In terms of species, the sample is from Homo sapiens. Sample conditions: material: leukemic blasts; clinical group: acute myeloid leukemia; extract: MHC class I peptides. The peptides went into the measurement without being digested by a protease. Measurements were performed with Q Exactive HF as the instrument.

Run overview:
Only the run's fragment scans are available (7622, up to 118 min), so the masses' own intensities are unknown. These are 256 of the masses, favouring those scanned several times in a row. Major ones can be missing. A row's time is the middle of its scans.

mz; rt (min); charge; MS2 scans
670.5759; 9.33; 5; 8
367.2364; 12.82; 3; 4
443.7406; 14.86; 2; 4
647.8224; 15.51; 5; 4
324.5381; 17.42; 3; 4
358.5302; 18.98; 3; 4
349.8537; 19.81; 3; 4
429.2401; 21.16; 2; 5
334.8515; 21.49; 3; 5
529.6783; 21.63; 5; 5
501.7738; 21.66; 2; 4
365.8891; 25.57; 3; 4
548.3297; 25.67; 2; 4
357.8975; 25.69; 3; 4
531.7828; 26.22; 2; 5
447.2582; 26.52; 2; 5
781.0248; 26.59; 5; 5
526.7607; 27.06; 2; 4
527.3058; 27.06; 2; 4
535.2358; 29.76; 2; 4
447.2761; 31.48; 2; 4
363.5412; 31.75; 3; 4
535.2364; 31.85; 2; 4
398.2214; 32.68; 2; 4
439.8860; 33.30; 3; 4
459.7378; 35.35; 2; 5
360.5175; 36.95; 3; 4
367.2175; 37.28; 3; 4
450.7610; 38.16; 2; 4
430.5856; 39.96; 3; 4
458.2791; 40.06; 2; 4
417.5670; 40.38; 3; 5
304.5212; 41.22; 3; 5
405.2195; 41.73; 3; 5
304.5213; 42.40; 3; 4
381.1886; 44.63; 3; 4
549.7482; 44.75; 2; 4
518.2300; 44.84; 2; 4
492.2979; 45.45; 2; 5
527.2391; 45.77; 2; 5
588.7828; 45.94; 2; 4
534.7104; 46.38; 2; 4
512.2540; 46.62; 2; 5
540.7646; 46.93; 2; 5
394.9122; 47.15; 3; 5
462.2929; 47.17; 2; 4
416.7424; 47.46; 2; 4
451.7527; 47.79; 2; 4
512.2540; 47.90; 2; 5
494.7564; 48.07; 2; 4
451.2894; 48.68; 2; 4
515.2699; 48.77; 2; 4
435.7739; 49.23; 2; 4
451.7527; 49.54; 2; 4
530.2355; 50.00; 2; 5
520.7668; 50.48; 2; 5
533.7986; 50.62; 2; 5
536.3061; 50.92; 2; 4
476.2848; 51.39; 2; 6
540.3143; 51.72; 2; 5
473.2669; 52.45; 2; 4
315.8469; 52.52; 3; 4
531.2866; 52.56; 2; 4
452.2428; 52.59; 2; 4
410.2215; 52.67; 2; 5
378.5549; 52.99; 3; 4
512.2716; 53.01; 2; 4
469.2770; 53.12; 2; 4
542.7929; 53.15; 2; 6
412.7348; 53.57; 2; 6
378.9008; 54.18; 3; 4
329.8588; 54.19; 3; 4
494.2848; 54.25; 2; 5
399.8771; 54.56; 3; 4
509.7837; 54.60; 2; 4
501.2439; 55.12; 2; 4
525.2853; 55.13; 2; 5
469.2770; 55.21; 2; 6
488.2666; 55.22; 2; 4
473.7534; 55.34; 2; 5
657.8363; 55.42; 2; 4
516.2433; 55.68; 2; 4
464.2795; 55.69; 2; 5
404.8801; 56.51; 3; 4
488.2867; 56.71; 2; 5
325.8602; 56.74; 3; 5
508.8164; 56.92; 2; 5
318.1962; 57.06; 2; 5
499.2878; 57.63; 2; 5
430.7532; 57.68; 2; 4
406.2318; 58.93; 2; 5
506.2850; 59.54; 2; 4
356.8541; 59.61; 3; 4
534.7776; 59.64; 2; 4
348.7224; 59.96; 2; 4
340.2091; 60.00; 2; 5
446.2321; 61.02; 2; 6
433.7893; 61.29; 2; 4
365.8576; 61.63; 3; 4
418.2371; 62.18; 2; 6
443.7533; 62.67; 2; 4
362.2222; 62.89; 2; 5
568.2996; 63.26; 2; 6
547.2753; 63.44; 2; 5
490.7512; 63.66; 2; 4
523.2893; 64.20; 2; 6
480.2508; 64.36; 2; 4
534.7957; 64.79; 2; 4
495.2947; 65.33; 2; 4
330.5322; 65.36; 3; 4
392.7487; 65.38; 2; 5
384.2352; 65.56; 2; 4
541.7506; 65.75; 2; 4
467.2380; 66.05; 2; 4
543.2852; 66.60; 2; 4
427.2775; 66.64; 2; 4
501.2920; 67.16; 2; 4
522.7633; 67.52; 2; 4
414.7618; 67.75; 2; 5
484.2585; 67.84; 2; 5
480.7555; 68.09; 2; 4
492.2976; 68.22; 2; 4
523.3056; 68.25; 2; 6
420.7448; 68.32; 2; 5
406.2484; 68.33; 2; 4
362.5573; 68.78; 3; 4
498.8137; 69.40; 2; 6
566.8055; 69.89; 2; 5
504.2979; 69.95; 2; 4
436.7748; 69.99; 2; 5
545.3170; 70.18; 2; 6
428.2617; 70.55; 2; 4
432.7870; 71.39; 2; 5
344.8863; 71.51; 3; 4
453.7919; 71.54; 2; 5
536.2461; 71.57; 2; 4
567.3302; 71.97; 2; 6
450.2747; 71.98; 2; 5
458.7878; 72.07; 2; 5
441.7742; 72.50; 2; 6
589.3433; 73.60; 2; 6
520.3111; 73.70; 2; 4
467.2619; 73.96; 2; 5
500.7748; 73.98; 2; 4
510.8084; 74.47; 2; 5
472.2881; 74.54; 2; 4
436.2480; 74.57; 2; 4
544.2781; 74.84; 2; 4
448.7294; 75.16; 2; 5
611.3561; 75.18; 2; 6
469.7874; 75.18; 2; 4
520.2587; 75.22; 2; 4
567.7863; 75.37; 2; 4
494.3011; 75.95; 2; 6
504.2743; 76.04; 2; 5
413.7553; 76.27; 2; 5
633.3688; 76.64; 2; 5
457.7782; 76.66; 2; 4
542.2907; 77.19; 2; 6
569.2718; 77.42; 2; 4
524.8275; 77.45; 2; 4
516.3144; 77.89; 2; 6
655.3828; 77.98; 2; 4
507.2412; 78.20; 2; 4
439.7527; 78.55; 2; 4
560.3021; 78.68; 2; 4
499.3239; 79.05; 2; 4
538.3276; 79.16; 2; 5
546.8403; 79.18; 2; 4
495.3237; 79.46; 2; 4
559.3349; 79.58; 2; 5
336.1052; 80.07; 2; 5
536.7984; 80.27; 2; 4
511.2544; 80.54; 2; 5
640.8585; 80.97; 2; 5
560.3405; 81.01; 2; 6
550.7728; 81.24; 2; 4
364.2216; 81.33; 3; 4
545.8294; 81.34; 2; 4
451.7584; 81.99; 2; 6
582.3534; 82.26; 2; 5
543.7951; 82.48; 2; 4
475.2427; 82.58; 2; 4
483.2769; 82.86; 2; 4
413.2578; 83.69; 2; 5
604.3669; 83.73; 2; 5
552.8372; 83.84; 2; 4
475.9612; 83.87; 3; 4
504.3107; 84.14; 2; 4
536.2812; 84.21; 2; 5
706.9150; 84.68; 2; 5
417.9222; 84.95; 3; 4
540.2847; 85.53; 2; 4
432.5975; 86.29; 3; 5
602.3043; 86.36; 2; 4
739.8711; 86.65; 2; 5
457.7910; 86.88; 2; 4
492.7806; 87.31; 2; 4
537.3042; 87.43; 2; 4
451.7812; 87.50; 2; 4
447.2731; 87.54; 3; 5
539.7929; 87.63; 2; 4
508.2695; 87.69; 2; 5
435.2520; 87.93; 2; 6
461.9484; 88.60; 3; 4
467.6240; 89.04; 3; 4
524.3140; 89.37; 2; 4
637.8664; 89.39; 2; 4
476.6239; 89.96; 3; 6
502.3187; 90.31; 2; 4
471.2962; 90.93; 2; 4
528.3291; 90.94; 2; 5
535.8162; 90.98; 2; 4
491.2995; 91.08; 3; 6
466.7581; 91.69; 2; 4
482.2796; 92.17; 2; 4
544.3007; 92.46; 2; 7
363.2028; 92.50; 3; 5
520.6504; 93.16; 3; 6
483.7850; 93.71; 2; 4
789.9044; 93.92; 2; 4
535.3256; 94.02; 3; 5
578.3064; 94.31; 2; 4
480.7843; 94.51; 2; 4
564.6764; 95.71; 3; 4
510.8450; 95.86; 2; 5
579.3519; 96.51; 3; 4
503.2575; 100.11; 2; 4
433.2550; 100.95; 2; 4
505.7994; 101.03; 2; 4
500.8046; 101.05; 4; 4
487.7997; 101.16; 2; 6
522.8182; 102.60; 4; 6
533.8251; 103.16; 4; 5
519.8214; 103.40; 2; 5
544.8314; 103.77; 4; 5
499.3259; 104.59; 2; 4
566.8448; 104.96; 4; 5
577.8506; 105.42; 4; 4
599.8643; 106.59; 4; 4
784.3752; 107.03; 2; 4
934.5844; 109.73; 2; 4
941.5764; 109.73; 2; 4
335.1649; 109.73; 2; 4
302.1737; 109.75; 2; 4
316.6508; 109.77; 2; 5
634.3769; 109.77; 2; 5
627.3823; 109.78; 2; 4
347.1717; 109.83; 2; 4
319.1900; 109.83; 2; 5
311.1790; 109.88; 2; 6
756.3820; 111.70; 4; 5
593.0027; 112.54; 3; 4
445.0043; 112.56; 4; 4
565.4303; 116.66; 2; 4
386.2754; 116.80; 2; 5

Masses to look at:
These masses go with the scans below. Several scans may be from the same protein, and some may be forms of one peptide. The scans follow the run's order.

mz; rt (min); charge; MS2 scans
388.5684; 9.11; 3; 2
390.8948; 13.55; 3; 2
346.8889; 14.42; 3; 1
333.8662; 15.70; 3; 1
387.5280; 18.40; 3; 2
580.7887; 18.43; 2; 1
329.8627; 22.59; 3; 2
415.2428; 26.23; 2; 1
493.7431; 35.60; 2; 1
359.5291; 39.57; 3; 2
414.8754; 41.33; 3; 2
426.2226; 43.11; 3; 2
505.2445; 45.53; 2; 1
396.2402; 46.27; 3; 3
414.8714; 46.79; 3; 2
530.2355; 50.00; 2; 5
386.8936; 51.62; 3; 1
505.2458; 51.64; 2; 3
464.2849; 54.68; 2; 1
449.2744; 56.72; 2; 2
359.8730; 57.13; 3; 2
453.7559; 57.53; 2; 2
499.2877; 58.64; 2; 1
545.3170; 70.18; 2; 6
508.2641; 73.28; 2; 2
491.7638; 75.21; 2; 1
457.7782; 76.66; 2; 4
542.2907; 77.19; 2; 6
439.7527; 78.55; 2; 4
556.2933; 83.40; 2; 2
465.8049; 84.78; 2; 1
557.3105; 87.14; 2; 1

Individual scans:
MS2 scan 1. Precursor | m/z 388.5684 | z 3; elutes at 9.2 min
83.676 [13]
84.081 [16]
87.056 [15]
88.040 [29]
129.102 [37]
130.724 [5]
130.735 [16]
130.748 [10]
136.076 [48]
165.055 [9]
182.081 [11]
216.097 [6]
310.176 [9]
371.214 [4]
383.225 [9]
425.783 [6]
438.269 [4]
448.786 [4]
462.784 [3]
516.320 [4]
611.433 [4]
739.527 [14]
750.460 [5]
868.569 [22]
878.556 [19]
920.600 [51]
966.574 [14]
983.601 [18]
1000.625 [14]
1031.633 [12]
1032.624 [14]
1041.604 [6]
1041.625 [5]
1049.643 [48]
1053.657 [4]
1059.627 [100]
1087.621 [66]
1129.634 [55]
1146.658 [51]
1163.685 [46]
Fragment annotation: 182.08 -> y1, 310.18 -> y2, 438.27 -> y3, 920.60 -> y7, 1049.64 -> y8, 1031.63 -> y8-H2O, 1032.62 -> y8-NH3, 516.32 -> y8-H2O 2+, 87.06 -> a1, 216.10 -> a2, 1163.69 -> parent, 84.08 -> imm(K-NH3), 136.08 -> imm(Y)
Best candidate: NEVRKVKKY [confident]
Protein: Inosine-5'-monophosphate dehydrogenase 2 (IMPDH2, P12268)

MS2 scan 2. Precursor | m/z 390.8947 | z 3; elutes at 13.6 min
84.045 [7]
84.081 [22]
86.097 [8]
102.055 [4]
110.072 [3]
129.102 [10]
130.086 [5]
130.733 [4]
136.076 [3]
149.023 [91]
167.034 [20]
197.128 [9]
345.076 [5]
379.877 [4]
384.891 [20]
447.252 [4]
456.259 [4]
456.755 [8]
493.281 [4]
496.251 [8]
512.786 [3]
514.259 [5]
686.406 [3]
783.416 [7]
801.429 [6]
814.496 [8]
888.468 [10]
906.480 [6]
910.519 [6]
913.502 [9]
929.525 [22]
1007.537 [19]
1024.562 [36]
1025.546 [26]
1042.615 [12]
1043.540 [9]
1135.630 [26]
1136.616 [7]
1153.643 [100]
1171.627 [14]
Fragment annotation: 814.50 -> y6, 929.53 -> y7, 1042.62 -> y8, 910.52 -> b7, 1024.56 -> b8, 512.79 -> b8 2+, 129.10 -> y1-H2O, 130.09 -> y1-NH3, 456.26 -> y7-H2O 2+, 456.76 -> y7-NH3 2+, 496.25 -> b4-NH3, 447.25 -> b7-NH3 2+, 1007.54 -> b8-NH3, 384.89 -> parent-H2O 3+, 84.05 -> imm(Q-NH3), 84.08 -> imm(K-NH3), 86.10 -> imm(L/I)
Best candidate: QLDRIQRNK [confident]
Protein: Uracil-DNA glycosylase (UNG, P13051)

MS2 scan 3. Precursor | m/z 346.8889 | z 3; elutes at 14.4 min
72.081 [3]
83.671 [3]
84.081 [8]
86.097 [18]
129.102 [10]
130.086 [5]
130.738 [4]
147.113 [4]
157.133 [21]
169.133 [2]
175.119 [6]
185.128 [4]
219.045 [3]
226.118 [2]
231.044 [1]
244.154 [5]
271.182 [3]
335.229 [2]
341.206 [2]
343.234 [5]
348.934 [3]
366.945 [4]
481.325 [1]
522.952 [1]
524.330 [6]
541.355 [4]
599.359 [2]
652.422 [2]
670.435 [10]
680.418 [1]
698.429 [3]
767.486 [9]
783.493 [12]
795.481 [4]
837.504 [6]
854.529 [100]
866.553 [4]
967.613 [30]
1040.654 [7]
Fragment annotation: 175.12 -> y1, 541.36 -> y4, 271.18 -> y4 2+, 335.23 -> y5 2+, 854.53 -> y7, 967.61 -> y8, 185.13 -> b2, 524.33 -> y4-NH3, 652.42 -> y5-NH3, 837.50 -> y7-NH3, 157.13 -> a2, 84.08 -> imm(K-NH3), 86.10 -> imm(L/I)
Best candidate: ALGQKLPRR [possible]; else ALANKPLRR [possible]
Different peptides fit this precursor.
Probable co-eluting peptide: RVKTNVPVK/3 at m/z 347.56, with 147.11 -> y1, 343.23 -> y3, 599.36 -> b5, 698.43 -> b6, 795.48 -> b7

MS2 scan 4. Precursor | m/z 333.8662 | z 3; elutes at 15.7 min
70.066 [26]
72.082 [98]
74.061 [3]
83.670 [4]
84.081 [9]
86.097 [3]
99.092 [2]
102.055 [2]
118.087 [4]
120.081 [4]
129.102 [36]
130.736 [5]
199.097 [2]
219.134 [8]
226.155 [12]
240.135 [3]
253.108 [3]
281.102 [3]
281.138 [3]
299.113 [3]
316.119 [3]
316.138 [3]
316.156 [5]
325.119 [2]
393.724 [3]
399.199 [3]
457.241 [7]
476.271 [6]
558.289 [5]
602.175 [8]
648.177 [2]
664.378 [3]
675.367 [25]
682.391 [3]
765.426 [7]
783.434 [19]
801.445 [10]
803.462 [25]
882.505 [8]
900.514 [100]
Fragment annotation: 118.09 -> y1, 219.13 -> y2, 476.27 -> y4, 675.37 -> y6, 803.46 -> y7, 900.51 -> y8, 882.51 -> b8, 393.72 -> y7-NH3 2+, 226.16 -> int(PK), 457.24 -> int(AQKE), 682.39 -> int(PKAQKE), 70.07 -> imm(P), 72.08 -> imm(V), 74.06 -> imm(T), 84.08 -> imm(K-NH3), 102.06 -> imm(E)
Best candidate: VPKAQKETV [confident]
Protein: Protein 4.1 (EPB41, P11171)

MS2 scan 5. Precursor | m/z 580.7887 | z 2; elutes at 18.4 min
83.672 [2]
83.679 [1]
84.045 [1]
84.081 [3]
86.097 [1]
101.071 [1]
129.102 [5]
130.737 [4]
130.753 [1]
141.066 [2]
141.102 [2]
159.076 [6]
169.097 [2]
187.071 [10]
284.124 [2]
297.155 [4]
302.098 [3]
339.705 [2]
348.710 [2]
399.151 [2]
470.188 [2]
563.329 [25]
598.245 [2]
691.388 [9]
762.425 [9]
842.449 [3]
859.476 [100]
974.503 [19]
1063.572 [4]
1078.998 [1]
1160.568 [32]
Fragment annotation: 563.33 -> y4, 691.39 -> y5, 762.43 -> y6, 859.48 -> y7, 974.50 -> y8, 187.07 -> b2, 302.10 -> b3, 399.15 -> b4, 470.19 -> b5, 598.25 -> b6, 842.45 -> y7-NH3, 159.08 -> a2, 1160.57 -> parent, 141.10 -> int(PA-CO), 169.10 -> int(PA), 284.12 -> int(DPA), 297.16 -> int(PAQ), 84.05 -> imm(E-H2O), 84.08 -> imm(K-NH3), 101.07 -> imm(Q)
Best candidate: GEDPAQPRKY [confident]
Protein: Chromodomain-helicase-DNA-binding protein 3 (CHD3, Q12873)

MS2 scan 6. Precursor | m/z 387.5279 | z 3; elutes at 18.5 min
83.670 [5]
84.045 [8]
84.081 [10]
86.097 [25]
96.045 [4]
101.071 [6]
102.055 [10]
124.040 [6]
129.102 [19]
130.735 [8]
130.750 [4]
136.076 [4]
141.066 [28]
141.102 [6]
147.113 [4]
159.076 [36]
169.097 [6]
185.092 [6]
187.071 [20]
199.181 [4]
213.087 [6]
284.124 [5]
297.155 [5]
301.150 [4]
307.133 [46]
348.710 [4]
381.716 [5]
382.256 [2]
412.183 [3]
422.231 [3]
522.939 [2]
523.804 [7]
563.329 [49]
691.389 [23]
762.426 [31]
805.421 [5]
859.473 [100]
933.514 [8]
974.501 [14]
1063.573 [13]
The same neutral mass as scan 5, at another charge and at about the same time. Shared peaks include scan 5's b2, y4, y5, y6, y7 and y8.
Fragment annotation: 563.33 -> y4, 691.39 -> y5, 762.43 -> y6, 381.72 -> y6 2+, 859.47 -> y7, 974.50 -> y8, 187.07 -> b2, 159.08 -> a2, 141.10 -> int(PA-CO), 169.10 -> int(PA), 185.09 -> int(DP-CO), 213.09 -> int(DP), 284.12 -> int(DPA), 297.16 -> int(PAQ), 382.26 -> int(PRK), 412.18 -> int(DPAQ), 84.05 -> imm(E-H2O), 84.08 -> imm(K-NH3), 101.07 -> imm(Q), 102.06 -> imm(E), 136.08 -> imm(Y)
Best candidate: GEDPAQPRKY [confident]
Protein: Chromodomain-helicase-DNA-binding protein 3 (CHD3, Q12873)

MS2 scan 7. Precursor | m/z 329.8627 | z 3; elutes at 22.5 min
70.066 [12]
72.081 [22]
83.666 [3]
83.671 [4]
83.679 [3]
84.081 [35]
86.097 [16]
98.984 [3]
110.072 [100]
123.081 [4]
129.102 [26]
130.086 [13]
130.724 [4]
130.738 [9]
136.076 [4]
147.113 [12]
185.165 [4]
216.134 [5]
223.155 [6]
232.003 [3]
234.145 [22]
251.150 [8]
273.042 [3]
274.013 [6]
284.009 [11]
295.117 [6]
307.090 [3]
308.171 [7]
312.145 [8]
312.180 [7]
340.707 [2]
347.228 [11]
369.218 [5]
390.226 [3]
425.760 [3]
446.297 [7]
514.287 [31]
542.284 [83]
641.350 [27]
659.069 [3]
Fragment annotation: 147.11 -> y1, 234.15 -> y2, 347.23 -> y3, 446.30 -> y4, 340.71 -> y6 2+, 369.22 -> y7 2+, 425.76 -> y8 2+, 251.15 -> b2, 308.17 -> b3, 542.28 -> b5, 641.35 -> b6, 129.10 -> y1-H2O, 130.09 -> y1-NH3, 216.13 -> y2-H2O, 223.16 -> a2, 514.29 -> a5, 70.07 -> imm(P), 72.08 -> imm(V), 84.08 -> imm(K-NH3), 86.10 -> imm(L/I), 110.07 -> imm(H)
Best candidate: HLGPHVISK [confident]
Protein: Integrin alpha-4 (ITGA4, P13612)

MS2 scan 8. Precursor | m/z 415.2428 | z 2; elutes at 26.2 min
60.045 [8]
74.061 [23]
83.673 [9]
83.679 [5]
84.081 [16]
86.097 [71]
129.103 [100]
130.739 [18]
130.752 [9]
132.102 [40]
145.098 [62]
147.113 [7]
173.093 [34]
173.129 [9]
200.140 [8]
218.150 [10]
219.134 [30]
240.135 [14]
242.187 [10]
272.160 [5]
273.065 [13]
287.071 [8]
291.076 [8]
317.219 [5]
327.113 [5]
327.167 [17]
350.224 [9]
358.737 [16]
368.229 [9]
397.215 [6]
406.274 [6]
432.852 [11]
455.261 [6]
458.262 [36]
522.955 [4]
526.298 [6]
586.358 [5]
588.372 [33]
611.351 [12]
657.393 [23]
Fragment annotation: 132.10 -> y1, 219.13 -> y2, 458.26 -> y5, 586.36 -> y6, 657.39 -> y7, 173.09 -> b2, 611.35 -> b7, 272.16 -> y3-H2O, 74.06 -> a1, 145.10 -> a2, 200.14 -> int(AK), 240.14 -> int(PAA), 327.17 -> int(PAAS), 368.23 -> int(AAKP), 60.05 -> imm(S), 84.08 -> imm(K-NH3), 86.10 -> imm(L/I)
Best candidate: TAAKPAASI [confident]
Protein: BUB3-interacting and GLEBS motif-containing protein ZNF207 (ZNF207, O43670)

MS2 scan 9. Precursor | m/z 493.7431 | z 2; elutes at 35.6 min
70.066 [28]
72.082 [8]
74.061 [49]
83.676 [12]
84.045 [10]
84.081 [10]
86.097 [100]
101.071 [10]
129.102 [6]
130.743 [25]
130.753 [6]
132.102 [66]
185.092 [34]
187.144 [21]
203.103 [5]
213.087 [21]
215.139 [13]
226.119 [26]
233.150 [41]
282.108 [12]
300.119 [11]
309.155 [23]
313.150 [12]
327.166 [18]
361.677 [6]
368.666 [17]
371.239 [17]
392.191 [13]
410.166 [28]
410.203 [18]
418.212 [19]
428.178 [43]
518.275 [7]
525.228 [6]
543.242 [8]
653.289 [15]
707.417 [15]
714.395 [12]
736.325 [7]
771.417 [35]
Fragment annotation: 132.10 -> y1, 233.15 -> y2, 213.09 -> b2, 300.12 -> b3, 428.18 -> b4, 525.23 -> b5, 653.29 -> b6, 215.14 -> y2-H2O, 282.11 -> b3-H2O, 410.17 -> b4-H2O, 736.33 -> b7-H2O, 185.09 -> a2, 203.10 -> int(TT), 226.12 -> int(QP), 309.16 -> int(PQT-H2O), 313.15 -> int(PSQ), 327.17 -> int(PQT), 410.20 -> int(PSQP), 70.07 -> imm(P), 74.06 -> imm(T), 84.05 -> imm(Q-NH3), 86.10 -> imm(L/I), 101.07 -> imm(Q)
Best candidate: DPSQPQTTI [confident]
Protein: Histone acetyltransferase p300 (EP300, Q09472) (or a close relative)

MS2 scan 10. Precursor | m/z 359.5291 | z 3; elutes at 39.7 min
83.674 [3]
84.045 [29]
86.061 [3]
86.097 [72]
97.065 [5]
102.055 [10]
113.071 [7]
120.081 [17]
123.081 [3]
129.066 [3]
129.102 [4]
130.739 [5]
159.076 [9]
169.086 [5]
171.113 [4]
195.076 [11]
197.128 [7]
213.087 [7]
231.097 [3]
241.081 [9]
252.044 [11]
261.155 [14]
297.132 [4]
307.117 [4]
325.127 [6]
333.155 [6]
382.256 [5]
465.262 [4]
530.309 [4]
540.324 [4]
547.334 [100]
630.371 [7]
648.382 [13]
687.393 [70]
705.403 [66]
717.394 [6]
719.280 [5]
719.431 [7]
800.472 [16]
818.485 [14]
Fragment annotation: 547.33 -> y4, 648.38 -> y5, 705.40 -> y6, 818.49 -> y7, 530.31 -> y4-NH3, 630.37 -> y5-H2O, 687.39 -> y6-H2O, 800.47 -> y7-H2O, 465.26 -> y8-H2O 2+, 241.08 -> b2-H2O, 102.06 -> a1, 231.10 -> a2, 159.08 -> int(GT), 171.11 -> int(IG), 382.26 -> int(PRK), 84.05 -> imm(E-H2O), 86.10 -> imm(L/I), 120.08 -> imm(F)
Best candidate: EEIGTPRKF [confident]
Protein: Retinoblastoma-like protein 1 (RBL1, P28749)

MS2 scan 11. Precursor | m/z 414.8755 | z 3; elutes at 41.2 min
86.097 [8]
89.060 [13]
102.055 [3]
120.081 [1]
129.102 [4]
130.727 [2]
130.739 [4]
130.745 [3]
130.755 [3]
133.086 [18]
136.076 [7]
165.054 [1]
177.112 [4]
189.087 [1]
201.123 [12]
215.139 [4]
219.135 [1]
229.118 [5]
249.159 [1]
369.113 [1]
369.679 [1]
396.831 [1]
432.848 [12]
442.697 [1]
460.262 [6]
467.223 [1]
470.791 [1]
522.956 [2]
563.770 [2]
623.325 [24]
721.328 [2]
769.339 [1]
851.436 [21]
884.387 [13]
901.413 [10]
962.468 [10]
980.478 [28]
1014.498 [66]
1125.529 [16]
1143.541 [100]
Fragment annotation: 467.22 -> y3, 623.33 -> y4, 369.68 -> y5 2+, 901.41 -> y6, 1014.50 -> y7, 1143.54 -> y8, 229.12 -> b2, 721.33 -> y5-NH3, 884.39 -> y6-NH3, 442.70 -> y6-NH3 2+, 1125.53 -> y8-H2O, 201.12 -> a2, 86.10 -> imm(L/I), 102.06 -> imm(E), 136.08 -> imm(Y)
Best candidate: VEIYDRREY [confident]
Protein: Integrin beta-7 (ITGB7, P26010)

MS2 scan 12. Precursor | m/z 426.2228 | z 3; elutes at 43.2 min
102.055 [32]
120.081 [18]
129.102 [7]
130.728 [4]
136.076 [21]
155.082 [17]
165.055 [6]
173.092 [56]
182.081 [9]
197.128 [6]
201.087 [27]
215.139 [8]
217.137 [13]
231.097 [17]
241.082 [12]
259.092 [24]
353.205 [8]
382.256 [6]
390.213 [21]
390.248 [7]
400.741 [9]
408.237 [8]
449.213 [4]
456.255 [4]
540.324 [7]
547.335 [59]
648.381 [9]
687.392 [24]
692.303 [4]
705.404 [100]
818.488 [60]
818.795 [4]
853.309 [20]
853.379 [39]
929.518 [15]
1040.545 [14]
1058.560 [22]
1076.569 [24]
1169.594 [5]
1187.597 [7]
Relative to scan 10, this peptide measures about 200.08 Da heavier. Shared peaks include scan 10's y4, y5, y6 and y7.
Fragment annotation: 547.34 -> y4, 648.38 -> y5, 705.40 -> y6, 353.21 -> y6 2+, 818.49 -> y7, 1076.57 -> y9, 201.09 -> b2, 687.39 -> y6-H2O, 400.74 -> y7-H2O 2+, 929.52 -> y8-H2O, 1058.56 -> y9-H2O, 1187.60 -> y10-H2O, 173.09 -> a2, 231.10 -> int(EE-CO), 241.08 -> int(EE-H2O), 259.09 -> int(EE), 382.26 -> int(PRK), 102.06 -> imm(E), 120.08 -> imm(F)
Best candidate: AEEEIGTPRKF [confident]
Protein: Retinoblastoma-like protein 1 (RBL1, P28749)

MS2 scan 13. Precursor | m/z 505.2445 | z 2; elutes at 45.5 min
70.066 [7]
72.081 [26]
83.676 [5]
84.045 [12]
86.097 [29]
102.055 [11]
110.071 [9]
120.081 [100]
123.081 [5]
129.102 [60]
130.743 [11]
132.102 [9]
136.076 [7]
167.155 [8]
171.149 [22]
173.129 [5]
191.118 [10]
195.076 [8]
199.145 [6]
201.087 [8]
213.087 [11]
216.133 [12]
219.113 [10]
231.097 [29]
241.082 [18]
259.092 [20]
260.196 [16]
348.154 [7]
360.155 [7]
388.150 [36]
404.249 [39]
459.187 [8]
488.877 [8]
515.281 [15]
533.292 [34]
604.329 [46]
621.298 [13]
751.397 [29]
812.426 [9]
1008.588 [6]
Fragment annotation: 132.10 -> y1, 260.20 -> y2, 404.25 -> y4, 533.29 -> y5, 604.33 -> y6, 751.40 -> y7, 259.09 -> b2, 515.28 -> y5-H2O, 241.08 -> b2-H2O, 388.15 -> b3-H2O, 459.19 -> b4-H2O, 102.06 -> a1, 231.10 -> a2, 191.12 -> int(FA-CO), 201.09 -> int(AE), 216.13 -> int(SK), 219.11 -> int(FA), 348.15 -> int(EFA), 84.05 -> imm(E-H2O), 86.10 -> imm(L/I), 120.08 -> imm(F)
Best candidate: EEFAEGSKI [confident]
Protein: Heterogeneous nuclear ribonucleoprotein D-like (HNRNPDL, O14979)

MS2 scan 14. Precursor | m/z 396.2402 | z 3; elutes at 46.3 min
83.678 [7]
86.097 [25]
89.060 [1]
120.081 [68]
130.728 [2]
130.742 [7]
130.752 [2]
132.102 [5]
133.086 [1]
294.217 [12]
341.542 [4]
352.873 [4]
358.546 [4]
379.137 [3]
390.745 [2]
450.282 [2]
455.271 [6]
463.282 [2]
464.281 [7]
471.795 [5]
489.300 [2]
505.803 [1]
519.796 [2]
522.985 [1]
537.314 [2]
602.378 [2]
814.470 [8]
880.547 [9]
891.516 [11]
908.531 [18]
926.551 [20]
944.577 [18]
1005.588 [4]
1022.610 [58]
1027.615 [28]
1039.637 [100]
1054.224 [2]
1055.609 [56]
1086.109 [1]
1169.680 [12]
Fragment annotation: 132.10 -> y1, 471.80 -> y7 2+, 1039.64 -> y8, 814.47 -> b6, 464.28 -> b7 2+, 1055.61 -> b8, 463.28 -> y7-NH3 2+, 1022.61 -> y8-NH3, 455.27 -> b7-H2O 2+, 519.80 -> b8-NH3 2+, 1027.62 -> a8, 86.10 -> imm(L/I), 120.08 -> imm(F)
Best candidate: FPKRRELQI [confident]
Protein: FERM domain-containing protein 8 (FRMD8, Q9BZ67)

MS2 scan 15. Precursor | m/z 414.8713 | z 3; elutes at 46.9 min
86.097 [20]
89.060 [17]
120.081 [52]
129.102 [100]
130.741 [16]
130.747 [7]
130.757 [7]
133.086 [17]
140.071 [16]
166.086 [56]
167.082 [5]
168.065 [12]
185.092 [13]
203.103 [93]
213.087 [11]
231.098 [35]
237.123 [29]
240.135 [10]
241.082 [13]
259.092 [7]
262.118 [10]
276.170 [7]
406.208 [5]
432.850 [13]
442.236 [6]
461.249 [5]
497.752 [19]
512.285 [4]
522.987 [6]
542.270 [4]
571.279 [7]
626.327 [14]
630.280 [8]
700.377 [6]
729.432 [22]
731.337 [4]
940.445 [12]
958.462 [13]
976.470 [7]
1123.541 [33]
Fragment annotation: 166.09 -> y1, 237.12 -> y2, 512.29 -> y4, 626.33 -> y5, 442.24 -> y7 2+, 571.28 -> y9 2+, 231.10 -> b2, 497.75 -> y8-H2O 2+, 1123.54 -> y9-H2O, 213.09 -> b2-H2O, 203.10 -> a2, 241.08 -> int(EE-H2O), 259.09 -> int(EE), 262.12 -> int(NF), 276.17 -> int(FK), 461.25 -> int(NFKA), 120.08 -> imm(F)
Best candidate: TEEEKNFKAF [confident]
Protein: Large ribosomal subunit protein eL13 (RPL13, P26373)

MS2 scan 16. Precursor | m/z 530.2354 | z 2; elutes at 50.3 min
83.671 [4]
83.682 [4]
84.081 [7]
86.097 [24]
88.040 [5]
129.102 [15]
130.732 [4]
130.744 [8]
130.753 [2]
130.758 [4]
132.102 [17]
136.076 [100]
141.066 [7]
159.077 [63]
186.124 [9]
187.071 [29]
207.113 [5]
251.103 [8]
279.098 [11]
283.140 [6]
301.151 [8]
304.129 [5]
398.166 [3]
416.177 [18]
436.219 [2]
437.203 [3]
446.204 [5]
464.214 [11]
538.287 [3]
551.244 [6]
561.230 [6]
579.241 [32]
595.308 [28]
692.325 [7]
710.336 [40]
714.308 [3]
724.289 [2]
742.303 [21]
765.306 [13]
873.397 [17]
Fragment annotation: 132.10 -> y1, 538.29 -> y4, 595.31 -> y5, 710.34 -> y6, 873.40 -> y7, 437.20 -> y7 2+, 187.07 -> b2, 765.31 -> b7, 692.33 -> y6-H2O, 88.04 -> a1, 159.08 -> a2, 186.12 -> int(GK), 251.10 -> int(YD-CO), 279.10 -> int(YD), 301.15 -> int(DGK), 416.18 -> int(DGKD), 464.21 -> int(YDGK), 84.08 -> imm(K-NH3), 86.10 -> imm(L/I), 136.08 -> imm(Y)
Best candidate: DAYDGKDYI [confident]
Protein: HLA class I histocompatibility antigen, A alpha chain (HLA-A, P04439)

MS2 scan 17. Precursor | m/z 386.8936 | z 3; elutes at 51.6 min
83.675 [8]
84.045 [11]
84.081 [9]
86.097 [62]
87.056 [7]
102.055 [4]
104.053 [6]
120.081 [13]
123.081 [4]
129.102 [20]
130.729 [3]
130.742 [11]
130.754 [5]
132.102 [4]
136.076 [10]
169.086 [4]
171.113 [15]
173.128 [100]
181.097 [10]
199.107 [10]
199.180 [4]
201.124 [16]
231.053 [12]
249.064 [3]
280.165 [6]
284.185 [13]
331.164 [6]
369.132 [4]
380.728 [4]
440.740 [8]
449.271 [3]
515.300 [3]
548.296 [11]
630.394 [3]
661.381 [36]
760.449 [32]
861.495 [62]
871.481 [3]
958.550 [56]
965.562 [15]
Fragment annotation: 548.30 -> y4, 661.38 -> y5, 760.45 -> y6, 380.73 -> y6 2+, 861.50 -> y7, 958.55 -> y8, 201.12 -> b2, 129.10 -> y1-H2O, 280.17 -> b3-H2O, 173.13 -> a2, 171.11 -> int(PT-CO), 181.10 -> int(PT-H2O), 199.11 -> int(PT), 84.08 -> imm(K-NH3), 86.10 -> imm(L/I), 87.06 -> imm(N), 104.05 -> imm(M)
Best candidate: SLPTVIMRNK [confident]
Protein: A-kinase anchor protein 13 (AKAP13, Q12802)

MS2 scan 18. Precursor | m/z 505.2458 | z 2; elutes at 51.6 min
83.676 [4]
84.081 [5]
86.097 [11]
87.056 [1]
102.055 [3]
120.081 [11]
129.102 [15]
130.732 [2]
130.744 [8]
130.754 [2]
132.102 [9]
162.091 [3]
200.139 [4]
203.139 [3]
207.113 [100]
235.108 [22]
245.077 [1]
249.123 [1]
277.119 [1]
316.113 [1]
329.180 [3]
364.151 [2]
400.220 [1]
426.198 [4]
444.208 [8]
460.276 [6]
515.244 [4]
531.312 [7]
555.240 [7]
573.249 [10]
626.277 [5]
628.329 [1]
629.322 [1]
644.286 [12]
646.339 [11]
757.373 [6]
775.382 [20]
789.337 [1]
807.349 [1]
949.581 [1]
Fragment annotation: 132.10 -> y1, 203.14 -> y2, 460.28 -> y4, 531.31 -> y5, 646.34 -> y6, 775.38 -> y7, 235.11 -> b2, 364.15 -> b3, 807.35 -> b7, 628.33 -> y6-H2O, 757.37 -> y7-H2O, 789.34 -> b7-H2O, 207.11 -> a2, 200.14 -> int(AK), 245.08 -> int(ED), 249.12 -> int(FE-CO), 277.12 -> int(FE), 316.11 -> int(EDA), 329.18 -> int(AKE), 400.22 -> int(AKEA), 444.21 -> int(EDAK), 84.08 -> imm(K-NH3), 86.10 -> imm(L/I), 102.06 -> imm(E), 120.08 -> imm(F)
Best candidate: SFEDAKEAL [confident]
Protein: Nucleolin (NCL, P19338)

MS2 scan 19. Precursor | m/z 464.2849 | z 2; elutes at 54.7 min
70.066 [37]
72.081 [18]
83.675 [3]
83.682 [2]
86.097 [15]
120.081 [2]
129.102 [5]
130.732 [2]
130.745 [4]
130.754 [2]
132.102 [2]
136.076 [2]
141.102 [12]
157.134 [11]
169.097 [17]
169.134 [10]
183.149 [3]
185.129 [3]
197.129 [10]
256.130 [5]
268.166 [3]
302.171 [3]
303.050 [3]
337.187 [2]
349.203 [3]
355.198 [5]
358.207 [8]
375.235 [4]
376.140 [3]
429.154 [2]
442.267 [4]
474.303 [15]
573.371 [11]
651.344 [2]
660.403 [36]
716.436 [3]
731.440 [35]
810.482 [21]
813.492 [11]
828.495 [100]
Fragment annotation: 132.10 -> y1, 375.24 -> y3, 474.30 -> y4, 573.37 -> y5, 660.40 -> y6, 731.44 -> y7, 828.50 -> y8, 197.13 -> b2, 268.17 -> b3, 355.20 -> b4, 358.21 -> y3-NH3, 810.48 -> y8-H2O, 337.19 -> b4-H2O, 169.13 -> a2, 141.10 -> int(PA-CO), 169.10 -> int(PA), 256.13 -> int(PAS), 70.07 -> imm(P), 72.08 -> imm(V), 86.10 -> imm(L/I)
Best candidate: VPASVVSRI [confident]
Protein: Ankyrin repeat and KH domain-containing protein 1 (ANKHD1, Q8IWZ3)

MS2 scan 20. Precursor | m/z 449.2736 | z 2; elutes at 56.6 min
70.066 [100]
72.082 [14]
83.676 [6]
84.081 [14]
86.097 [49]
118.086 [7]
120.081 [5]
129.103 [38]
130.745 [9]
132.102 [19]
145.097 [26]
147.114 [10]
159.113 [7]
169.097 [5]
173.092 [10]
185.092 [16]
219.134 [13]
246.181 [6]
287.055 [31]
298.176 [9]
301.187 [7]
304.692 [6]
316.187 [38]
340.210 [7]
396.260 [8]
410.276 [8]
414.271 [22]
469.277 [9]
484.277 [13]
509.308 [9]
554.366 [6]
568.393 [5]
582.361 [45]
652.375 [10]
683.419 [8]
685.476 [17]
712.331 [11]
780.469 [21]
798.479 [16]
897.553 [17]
Fragment annotation: 132.10 -> y1, 219.13 -> y2, 316.19 -> y3, 484.28 -> y5, 173.09 -> b2, 301.19 -> b3, 414.27 -> b4, 582.36 -> b6, 340.21 -> b7 2+, 298.18 -> y3-H2O, 396.26 -> b4-H2O, 145.10 -> a2, 554.37 -> a6, 169.10 -> int(PA), 185.09 -> int(PS), 410.28 -> int(AKLP), 70.07 -> imm(P), 84.08 -> imm(K-NH3), 86.10 -> imm(L/I)
Best candidate: TAKLPAPSI [confident]
Protein: Lymphocyte cytosolic protein 2 (LCP2, Q13094)

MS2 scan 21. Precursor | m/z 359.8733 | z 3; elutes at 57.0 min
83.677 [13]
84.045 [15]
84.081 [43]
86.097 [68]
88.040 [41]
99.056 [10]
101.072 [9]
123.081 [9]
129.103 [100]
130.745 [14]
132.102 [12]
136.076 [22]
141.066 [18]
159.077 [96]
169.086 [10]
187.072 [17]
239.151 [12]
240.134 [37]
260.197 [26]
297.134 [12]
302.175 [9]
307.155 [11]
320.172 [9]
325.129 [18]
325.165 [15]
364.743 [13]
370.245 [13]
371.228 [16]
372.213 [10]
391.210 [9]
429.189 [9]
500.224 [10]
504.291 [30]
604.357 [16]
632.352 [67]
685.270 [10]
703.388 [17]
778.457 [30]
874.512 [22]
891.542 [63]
Fragment annotation: 132.10 -> y1, 260.20 -> y2, 364.74 -> y6 2+, 891.54 -> y7, 187.07 -> b2, 370.25 -> y3-H2O, 371.23 -> y3-NH3, 874.51 -> y7-NH3, 88.04 -> a1, 159.08 -> a2, 320.17 -> int(YR), 391.21 -> int(AYR), 504.29 -> int(YRAL), 84.05 -> imm(Q-NH3), 84.08 -> imm(K-NH3), 86.10 -> imm(L/I), 101.07 -> imm(Q), 136.08 -> imm(Y)
Best candidate: DAYRALQKL [confident]
Protein: SR-related and CTD-associated factor 4 (SCAF4, O95104)

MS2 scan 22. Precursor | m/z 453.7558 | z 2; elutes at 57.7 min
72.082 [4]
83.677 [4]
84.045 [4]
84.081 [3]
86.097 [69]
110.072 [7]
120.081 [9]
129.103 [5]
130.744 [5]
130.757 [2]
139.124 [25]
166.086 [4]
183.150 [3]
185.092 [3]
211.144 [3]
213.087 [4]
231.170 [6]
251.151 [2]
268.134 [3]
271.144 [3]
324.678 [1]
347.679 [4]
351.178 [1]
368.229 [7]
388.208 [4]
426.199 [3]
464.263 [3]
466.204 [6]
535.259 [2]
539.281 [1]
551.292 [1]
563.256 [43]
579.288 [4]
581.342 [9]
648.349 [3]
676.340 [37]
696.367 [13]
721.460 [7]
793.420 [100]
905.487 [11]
Fragment annotation: 231.17 -> y2, 368.23 -> y3, 581.34 -> y6, 696.37 -> y7, 793.42 -> y8, 211.14 -> b2, 539.28 -> b6, 676.34 -> b7, 388.21 -> y8-H2O 2+, 183.15 -> a2, 648.35 -> a7, 185.09 -> int(PD-CO), 213.09 -> int(PD), 251.15 -> int(HI), 351.18 -> int(GGVH), 426.20 -> int(PDGGV), 563.26 -> int(PDGGVH), 72.08 -> imm(V), 86.10 -> imm(L/I), 110.07 -> imm(H)
Best candidate: IPDGGVHIV [confident]
Protein: RNA-binding protein 12 (RBM12, Q9NTZ6)

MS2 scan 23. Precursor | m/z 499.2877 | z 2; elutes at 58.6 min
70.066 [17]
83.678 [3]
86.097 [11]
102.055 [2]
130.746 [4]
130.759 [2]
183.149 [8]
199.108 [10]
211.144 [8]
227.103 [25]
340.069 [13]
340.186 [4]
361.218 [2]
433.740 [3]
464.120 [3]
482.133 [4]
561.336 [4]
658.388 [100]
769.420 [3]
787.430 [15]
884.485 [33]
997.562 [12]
Fragment annotation: 361.22 -> y3, 561.34 -> y5, 658.39 -> y6, 787.43 -> y7, 884.49 -> y8, 211.14 -> b2, 340.19 -> b3, 769.42 -> y7-H2O, 433.74 -> y8-H2O 2+, 183.15 -> a2, 997.56 -> parent, 199.11 -> int(PE-CO), 227.10 -> int(PE), 70.07 -> imm(P), 86.10 -> imm(L/I), 102.06 -> imm(E)
Best candidate: LPEPSIRSV [confident]
Protein: Beta-adrenergic receptor kinase 1 (GRK2, P25098) (or a close relative)

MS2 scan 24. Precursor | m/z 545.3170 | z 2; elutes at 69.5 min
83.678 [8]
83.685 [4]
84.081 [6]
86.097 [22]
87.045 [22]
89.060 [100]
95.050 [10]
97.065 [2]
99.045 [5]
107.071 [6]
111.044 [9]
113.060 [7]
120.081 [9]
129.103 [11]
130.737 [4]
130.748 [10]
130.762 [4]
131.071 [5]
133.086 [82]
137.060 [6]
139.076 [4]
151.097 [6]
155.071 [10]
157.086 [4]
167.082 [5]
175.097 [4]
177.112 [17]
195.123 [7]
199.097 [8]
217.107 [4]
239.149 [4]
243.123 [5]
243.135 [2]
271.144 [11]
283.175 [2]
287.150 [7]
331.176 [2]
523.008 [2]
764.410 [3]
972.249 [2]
Fragment annotation: nothing assigned
Best candidate: no reliable match

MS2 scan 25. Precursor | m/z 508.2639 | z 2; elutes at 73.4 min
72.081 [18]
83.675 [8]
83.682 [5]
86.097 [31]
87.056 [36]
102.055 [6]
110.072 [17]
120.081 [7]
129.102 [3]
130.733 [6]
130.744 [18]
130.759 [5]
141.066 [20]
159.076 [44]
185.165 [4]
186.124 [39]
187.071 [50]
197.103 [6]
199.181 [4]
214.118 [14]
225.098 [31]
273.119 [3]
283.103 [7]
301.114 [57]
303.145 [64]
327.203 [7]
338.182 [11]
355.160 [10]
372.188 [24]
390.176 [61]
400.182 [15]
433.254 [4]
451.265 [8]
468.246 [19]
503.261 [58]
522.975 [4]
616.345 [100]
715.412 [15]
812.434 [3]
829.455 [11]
Fragment annotation: 303.15 -> y2, 390.18 -> y3, 503.26 -> y4, 616.35 -> y5, 715.41 -> y6, 829.46 -> y7, 187.07 -> b2, 301.11 -> b3, 400.18 -> b4, 812.43 -> y7-NH3, 283.10 -> b3-H2O, 159.08 -> a2, 273.12 -> a3, 372.19 -> a4, 186.12 -> int(NV-CO), 197.10 -> int(SH-CO), 214.12 -> int(NV), 225.10 -> int(SH), 327.20 -> int(NVI), 338.18 -> int(ISH), 451.27 -> int(IISH), 72.08 -> imm(V), 86.10 -> imm(L/I), 87.06 -> imm(N), 102.06 -> imm(E), 110.07 -> imm(H), 120.08 -> imm(F)
Best candidate: GENVIISHF [confident]
Protein: Patatin-like phospholipase domain-containing protein 2 (PNPLA2, Q96AD5)

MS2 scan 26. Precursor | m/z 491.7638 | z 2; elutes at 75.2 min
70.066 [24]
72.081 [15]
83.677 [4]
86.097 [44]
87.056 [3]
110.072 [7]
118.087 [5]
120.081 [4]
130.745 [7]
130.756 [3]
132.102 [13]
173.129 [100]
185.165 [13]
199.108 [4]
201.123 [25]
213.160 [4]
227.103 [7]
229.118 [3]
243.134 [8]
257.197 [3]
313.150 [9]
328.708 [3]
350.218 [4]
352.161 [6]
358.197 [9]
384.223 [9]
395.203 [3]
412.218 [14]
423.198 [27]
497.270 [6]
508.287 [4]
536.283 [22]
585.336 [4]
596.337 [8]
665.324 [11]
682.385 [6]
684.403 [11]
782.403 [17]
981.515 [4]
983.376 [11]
Fragment annotation: 118.09 -> y1, 497.27 -> y4, 596.34 -> y5, 782.40 -> y7, 201.12 -> b2, 229.12 -> y2-H2O, 173.13 -> a2, 243.13 -> int(IE), 350.22 -> int(VHI), 352.16 -> int(DVH), 423.20 -> int(ADVH), 72.08 -> imm(V), 86.10 -> imm(L/I), 110.07 -> imm(H)
Best candidate: SLADVHIEV [probable]
Protein: TATA-binding protein-associated factor 172 (BTAF1, O14981)

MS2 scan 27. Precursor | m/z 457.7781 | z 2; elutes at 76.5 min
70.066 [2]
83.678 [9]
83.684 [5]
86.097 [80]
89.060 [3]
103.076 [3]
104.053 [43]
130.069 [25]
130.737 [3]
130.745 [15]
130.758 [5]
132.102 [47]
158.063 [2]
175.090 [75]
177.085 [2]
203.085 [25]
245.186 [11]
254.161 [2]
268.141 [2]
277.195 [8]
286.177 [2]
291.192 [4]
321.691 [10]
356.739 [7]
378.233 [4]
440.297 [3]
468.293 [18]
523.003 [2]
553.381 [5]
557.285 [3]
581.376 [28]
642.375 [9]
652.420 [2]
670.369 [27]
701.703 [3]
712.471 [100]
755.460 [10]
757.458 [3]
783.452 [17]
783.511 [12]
Fragment annotation: 132.10 -> y1, 245.19 -> y2, 712.47 -> y6, 356.74 -> y6 2+, 783.51 -> y7, 203.09 -> b2, 557.29 -> b5, 670.37 -> b6, 783.45 -> b7, 175.09 -> a2, 642.38 -> a6, 755.46 -> a7, 254.16 -> int(PR), 468.29 -> int(PRTL), 581.38 -> int(PRTLL), 70.07 -> imm(P), 86.10 -> imm(L/I), 104.05 -> imm(M)
Best candidate: MAPRTLLL [probable]
Protein: HLA class I histocompatibility antigen, A alpha chain (HLA-A, P04439) (or a close relative)

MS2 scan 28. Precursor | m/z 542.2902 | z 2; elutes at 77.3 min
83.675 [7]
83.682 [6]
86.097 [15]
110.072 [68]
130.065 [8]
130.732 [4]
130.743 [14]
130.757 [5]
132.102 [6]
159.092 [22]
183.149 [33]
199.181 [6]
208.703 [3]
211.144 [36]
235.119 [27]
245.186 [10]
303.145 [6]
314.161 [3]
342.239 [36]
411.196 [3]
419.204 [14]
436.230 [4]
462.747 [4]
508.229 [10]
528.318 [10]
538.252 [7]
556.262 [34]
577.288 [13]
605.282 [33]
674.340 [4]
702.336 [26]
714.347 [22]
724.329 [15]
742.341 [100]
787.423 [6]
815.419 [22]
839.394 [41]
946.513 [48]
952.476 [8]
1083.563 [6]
Fragment annotation: 132.10 -> y1, 245.19 -> y2, 342.24 -> y3, 528.32 -> y4, 946.51 -> y8, 235.12 -> b2, 419.20 -> b4, 556.26 -> b5, 742.34 -> b6, 839.39 -> b7, 952.48 -> b8, 314.16 -> b3-H2O, 538.25 -> b5-H2O, 724.33 -> b6-H2O, 411.20 -> b7-H2O 2+, 714.35 -> a6, 183.15 -> int(PL-CO), 211.14 -> int(PL), 508.23 -> int(PSHW), 605.28 -> int(PPSHW), 702.34 -> int(PPSHWP), 86.10 -> imm(L/I), 110.07 -> imm(H), 159.09 -> imm(W)
Best candidate: HPPSHWPLI [confident]
Protein: Catenin beta-1 (CTNNB1, P35222)

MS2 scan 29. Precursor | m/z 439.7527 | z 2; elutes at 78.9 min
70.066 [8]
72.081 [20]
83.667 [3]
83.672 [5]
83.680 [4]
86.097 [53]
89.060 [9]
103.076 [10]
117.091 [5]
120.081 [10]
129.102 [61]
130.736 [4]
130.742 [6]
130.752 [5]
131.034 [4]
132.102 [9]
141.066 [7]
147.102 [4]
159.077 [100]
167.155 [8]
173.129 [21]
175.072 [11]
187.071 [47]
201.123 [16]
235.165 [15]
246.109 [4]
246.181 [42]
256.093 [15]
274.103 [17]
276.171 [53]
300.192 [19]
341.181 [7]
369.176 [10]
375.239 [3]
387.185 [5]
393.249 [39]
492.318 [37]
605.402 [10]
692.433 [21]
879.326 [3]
Fragment annotation: 246.18 -> y2, 393.25 -> y3, 492.32 -> y4, 605.40 -> y5, 692.43 -> y6, 187.07 -> b2, 274.10 -> b3, 387.19 -> b4, 375.24 -> y3-H2O, 256.09 -> b3-H2O, 369.18 -> b4-H2O, 159.08 -> a2, 246.11 -> a3, 173.13 -> int(SL-CO), 201.12 -> int(SL), 276.17 -> int(FK), 300.19 -> int(SLV), 72.08 -> imm(V), 86.10 -> imm(L/I), 120.08 -> imm(F)
Best candidate: DASLVFKV [confident]
Protein: ATP-binding cassette sub-family E member 1 (ABCE1, P61221)

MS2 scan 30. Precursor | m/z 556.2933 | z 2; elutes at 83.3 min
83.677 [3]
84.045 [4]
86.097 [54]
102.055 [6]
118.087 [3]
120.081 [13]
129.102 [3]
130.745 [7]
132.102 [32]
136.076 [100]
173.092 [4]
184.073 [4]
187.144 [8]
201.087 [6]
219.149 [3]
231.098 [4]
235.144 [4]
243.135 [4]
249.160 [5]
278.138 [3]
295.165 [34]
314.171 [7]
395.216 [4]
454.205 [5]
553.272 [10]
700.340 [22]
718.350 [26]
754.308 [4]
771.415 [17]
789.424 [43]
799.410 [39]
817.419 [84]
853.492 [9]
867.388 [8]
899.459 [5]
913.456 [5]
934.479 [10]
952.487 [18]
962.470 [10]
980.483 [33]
Fragment annotation: 132.10 -> y1, 295.17 -> y2, 853.49 -> y7, 718.35 -> b6, 817.42 -> b7, 980.48 -> b8, 454.21 -> b4-H2O, 553.27 -> b5-H2O, 700.34 -> b6-H2O, 799.41 -> b7-H2O, 962.47 -> b8-H2O, 102.06 -> a1, 231.10 -> a2, 789.42 -> a7, 952.49 -> a8, 84.05 -> imm(E-H2O), 86.10 -> imm(L/I), 120.08 -> imm(F), 136.08 -> imm(Y)
Best candidate: EEGRVFVYI [confident]
Protein: Integrin alpha-4 (ITGA4, P13612)

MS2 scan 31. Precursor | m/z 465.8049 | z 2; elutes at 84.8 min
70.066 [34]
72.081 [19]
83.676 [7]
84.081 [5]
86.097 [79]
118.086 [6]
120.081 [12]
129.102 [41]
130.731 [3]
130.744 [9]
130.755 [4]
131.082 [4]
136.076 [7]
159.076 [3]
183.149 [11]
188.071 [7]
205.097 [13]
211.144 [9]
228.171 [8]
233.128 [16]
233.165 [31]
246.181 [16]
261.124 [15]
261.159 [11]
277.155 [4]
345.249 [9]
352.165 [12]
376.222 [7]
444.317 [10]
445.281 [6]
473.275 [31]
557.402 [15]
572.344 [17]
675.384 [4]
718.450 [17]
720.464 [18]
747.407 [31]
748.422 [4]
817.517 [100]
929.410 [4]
Fragment annotation: 118.09 -> y1, 246.18 -> y2, 345.25 -> y3, 444.32 -> y4, 557.40 -> y5, 720.46 -> y6, 817.52 -> y7, 211.14 -> b2, 228.17 -> y2-H2O, 183.15 -> a2, 233.13 -> int(PY-CO), 261.12 -> int(PY), 277.16 -> int(YL), 376.22 -> int(YLV), 473.28 -> int(PYLV), 572.34 -> int(PYLVV), 70.07 -> imm(P), 72.08 -> imm(V), 84.08 -> imm(K-NH3), 86.10 -> imm(L/I), 136.08 -> imm(Y)
Best candidate: IPYLVVKV [confident]
Protein: Cytoskeleton-associated protein 5 (CKAP5, Q14008)

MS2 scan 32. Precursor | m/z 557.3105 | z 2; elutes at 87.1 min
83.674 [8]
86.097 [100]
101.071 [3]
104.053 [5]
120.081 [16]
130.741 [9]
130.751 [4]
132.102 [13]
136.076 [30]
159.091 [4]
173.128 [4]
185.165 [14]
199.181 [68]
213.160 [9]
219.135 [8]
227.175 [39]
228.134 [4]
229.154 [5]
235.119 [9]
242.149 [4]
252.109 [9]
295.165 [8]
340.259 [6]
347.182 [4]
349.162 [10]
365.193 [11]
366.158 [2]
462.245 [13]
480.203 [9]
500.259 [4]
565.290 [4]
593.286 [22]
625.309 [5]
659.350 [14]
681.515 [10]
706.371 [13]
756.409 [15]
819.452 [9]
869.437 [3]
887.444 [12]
Fragment annotation: 132.10 -> y1, 295.17 -> y2, 659.35 -> y5, 756.41 -> y6, 887.44 -> y7, 227.18 -> b2, 706.37 -> b6, 819.45 -> b7, 199.18 -> a2, 228.13 -> int(NI), 235.12 -> int(PH), 252.11 -> int(HN), 349.16 -> int(PHN), 365.19 -> int(HNI), 366.16 -> int(MPH), 462.25 -> int(PHNI), 480.20 -> int(MPHN), 625.31 -> int(PHNIY), 86.10 -> imm(L/I), 104.05 -> imm(M), 136.08 -> imm(Y)
Best candidate: IIMPHNIYL [confident]
Protein: Natural resistance-associated macrophage protein 1 (SLC11A1, P49279)

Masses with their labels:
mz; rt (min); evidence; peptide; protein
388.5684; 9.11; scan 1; NEVRKVKKY; IMPDH2
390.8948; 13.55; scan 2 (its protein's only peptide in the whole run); QLDRIQRNK; UNG (rests on one peptide)
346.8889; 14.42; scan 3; ALGQKLPRR (only a guess); -
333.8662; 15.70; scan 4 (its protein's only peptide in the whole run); VPKAQKETV; EPB41 (rests on one peptide)
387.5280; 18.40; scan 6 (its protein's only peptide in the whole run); GEDPAQPRKY; CHD3 (rests on one peptide)
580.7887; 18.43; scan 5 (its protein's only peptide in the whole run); GEDPAQPRKY; CHD3 (rests on one peptide)
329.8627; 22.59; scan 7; HLGPHVISK; ITGA4
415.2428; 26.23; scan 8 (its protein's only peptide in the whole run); TAAKPAASI; ZNF207 (rests on one peptide)
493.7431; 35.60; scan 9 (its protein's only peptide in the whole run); DPSQPQTTI; EP300 (or a close relative) (rests on one peptide)
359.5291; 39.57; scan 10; EEIGTPRKF; RBL1
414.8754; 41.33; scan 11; VEIYDRREY; ITGB7
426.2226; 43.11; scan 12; AEEEIGTPRKF; RBL1
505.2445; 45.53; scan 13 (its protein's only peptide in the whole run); EEFAEGSKI; HNRNPDL (rests on one peptide)
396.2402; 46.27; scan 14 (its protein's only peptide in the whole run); FPKRRELQI; FRMD8 (rests on one peptide)
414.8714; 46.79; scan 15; TEEEKNFKAF; RPL13
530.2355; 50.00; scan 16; DAYDGKDYI; HLA-A
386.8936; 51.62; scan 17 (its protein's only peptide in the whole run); SLPTVIMRNK; AKAP13 (rests on one peptide)
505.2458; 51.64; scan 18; SFEDAKEAL; NCL
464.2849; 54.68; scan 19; VPASVVSRI; ANKHD1
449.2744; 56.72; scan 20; TAKLPAPSI; LCP2
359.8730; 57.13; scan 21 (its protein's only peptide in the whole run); DAYRALQKL; SCAF4 (rests on one peptide)
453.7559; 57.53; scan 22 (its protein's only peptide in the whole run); IPDGGVHIV; RBM12 (rests on one peptide)
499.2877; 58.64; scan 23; LPEPSIRSV; GRK2 (or a close relative)
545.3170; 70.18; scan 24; probably an ethoxylated polymer, one of a series with steps of C2H4O; -
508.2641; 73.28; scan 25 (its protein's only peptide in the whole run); GENVIISHF; PNPLA2 (rests on one peptide)
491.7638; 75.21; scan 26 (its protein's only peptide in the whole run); SLADVHIEV; BTAF1 (rests on one peptide)
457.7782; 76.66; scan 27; MAPRTLLL; HLA-A (or a close relative)
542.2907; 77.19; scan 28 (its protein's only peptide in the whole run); HPPSHWPLI; CTNNB1 (rests on one peptide)
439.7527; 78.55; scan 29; DASLVFKV; ABCE1
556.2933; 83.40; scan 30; EEGRVFVYI; ITGA4
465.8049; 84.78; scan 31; IPYLVVKV; CKAP5
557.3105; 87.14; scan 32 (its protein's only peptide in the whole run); IIMPHNIYL; SLC11A1 (rests on one peptide)

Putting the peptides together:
- Scans 7 and 30: 2 peptides of Integrin alpha-4 (ITGA4, P13612). These scans cover residues 335-343 and 582-590 of its 1032 residues.
- Scans 10 and 12: 2 peptides of Retinoblastoma-like protein 1 (RBL1, P28749). These scans cover residues 326-336 of its 1068 residues.
- Scans 16 and 27: 2 peptides of HLA class I histocompatibility antigen, A alpha chain (HLA-A, P04439). These scans cover residues 4-11 and 140-148 of its 365 residues. 1 of the peptides could also come from a close relative.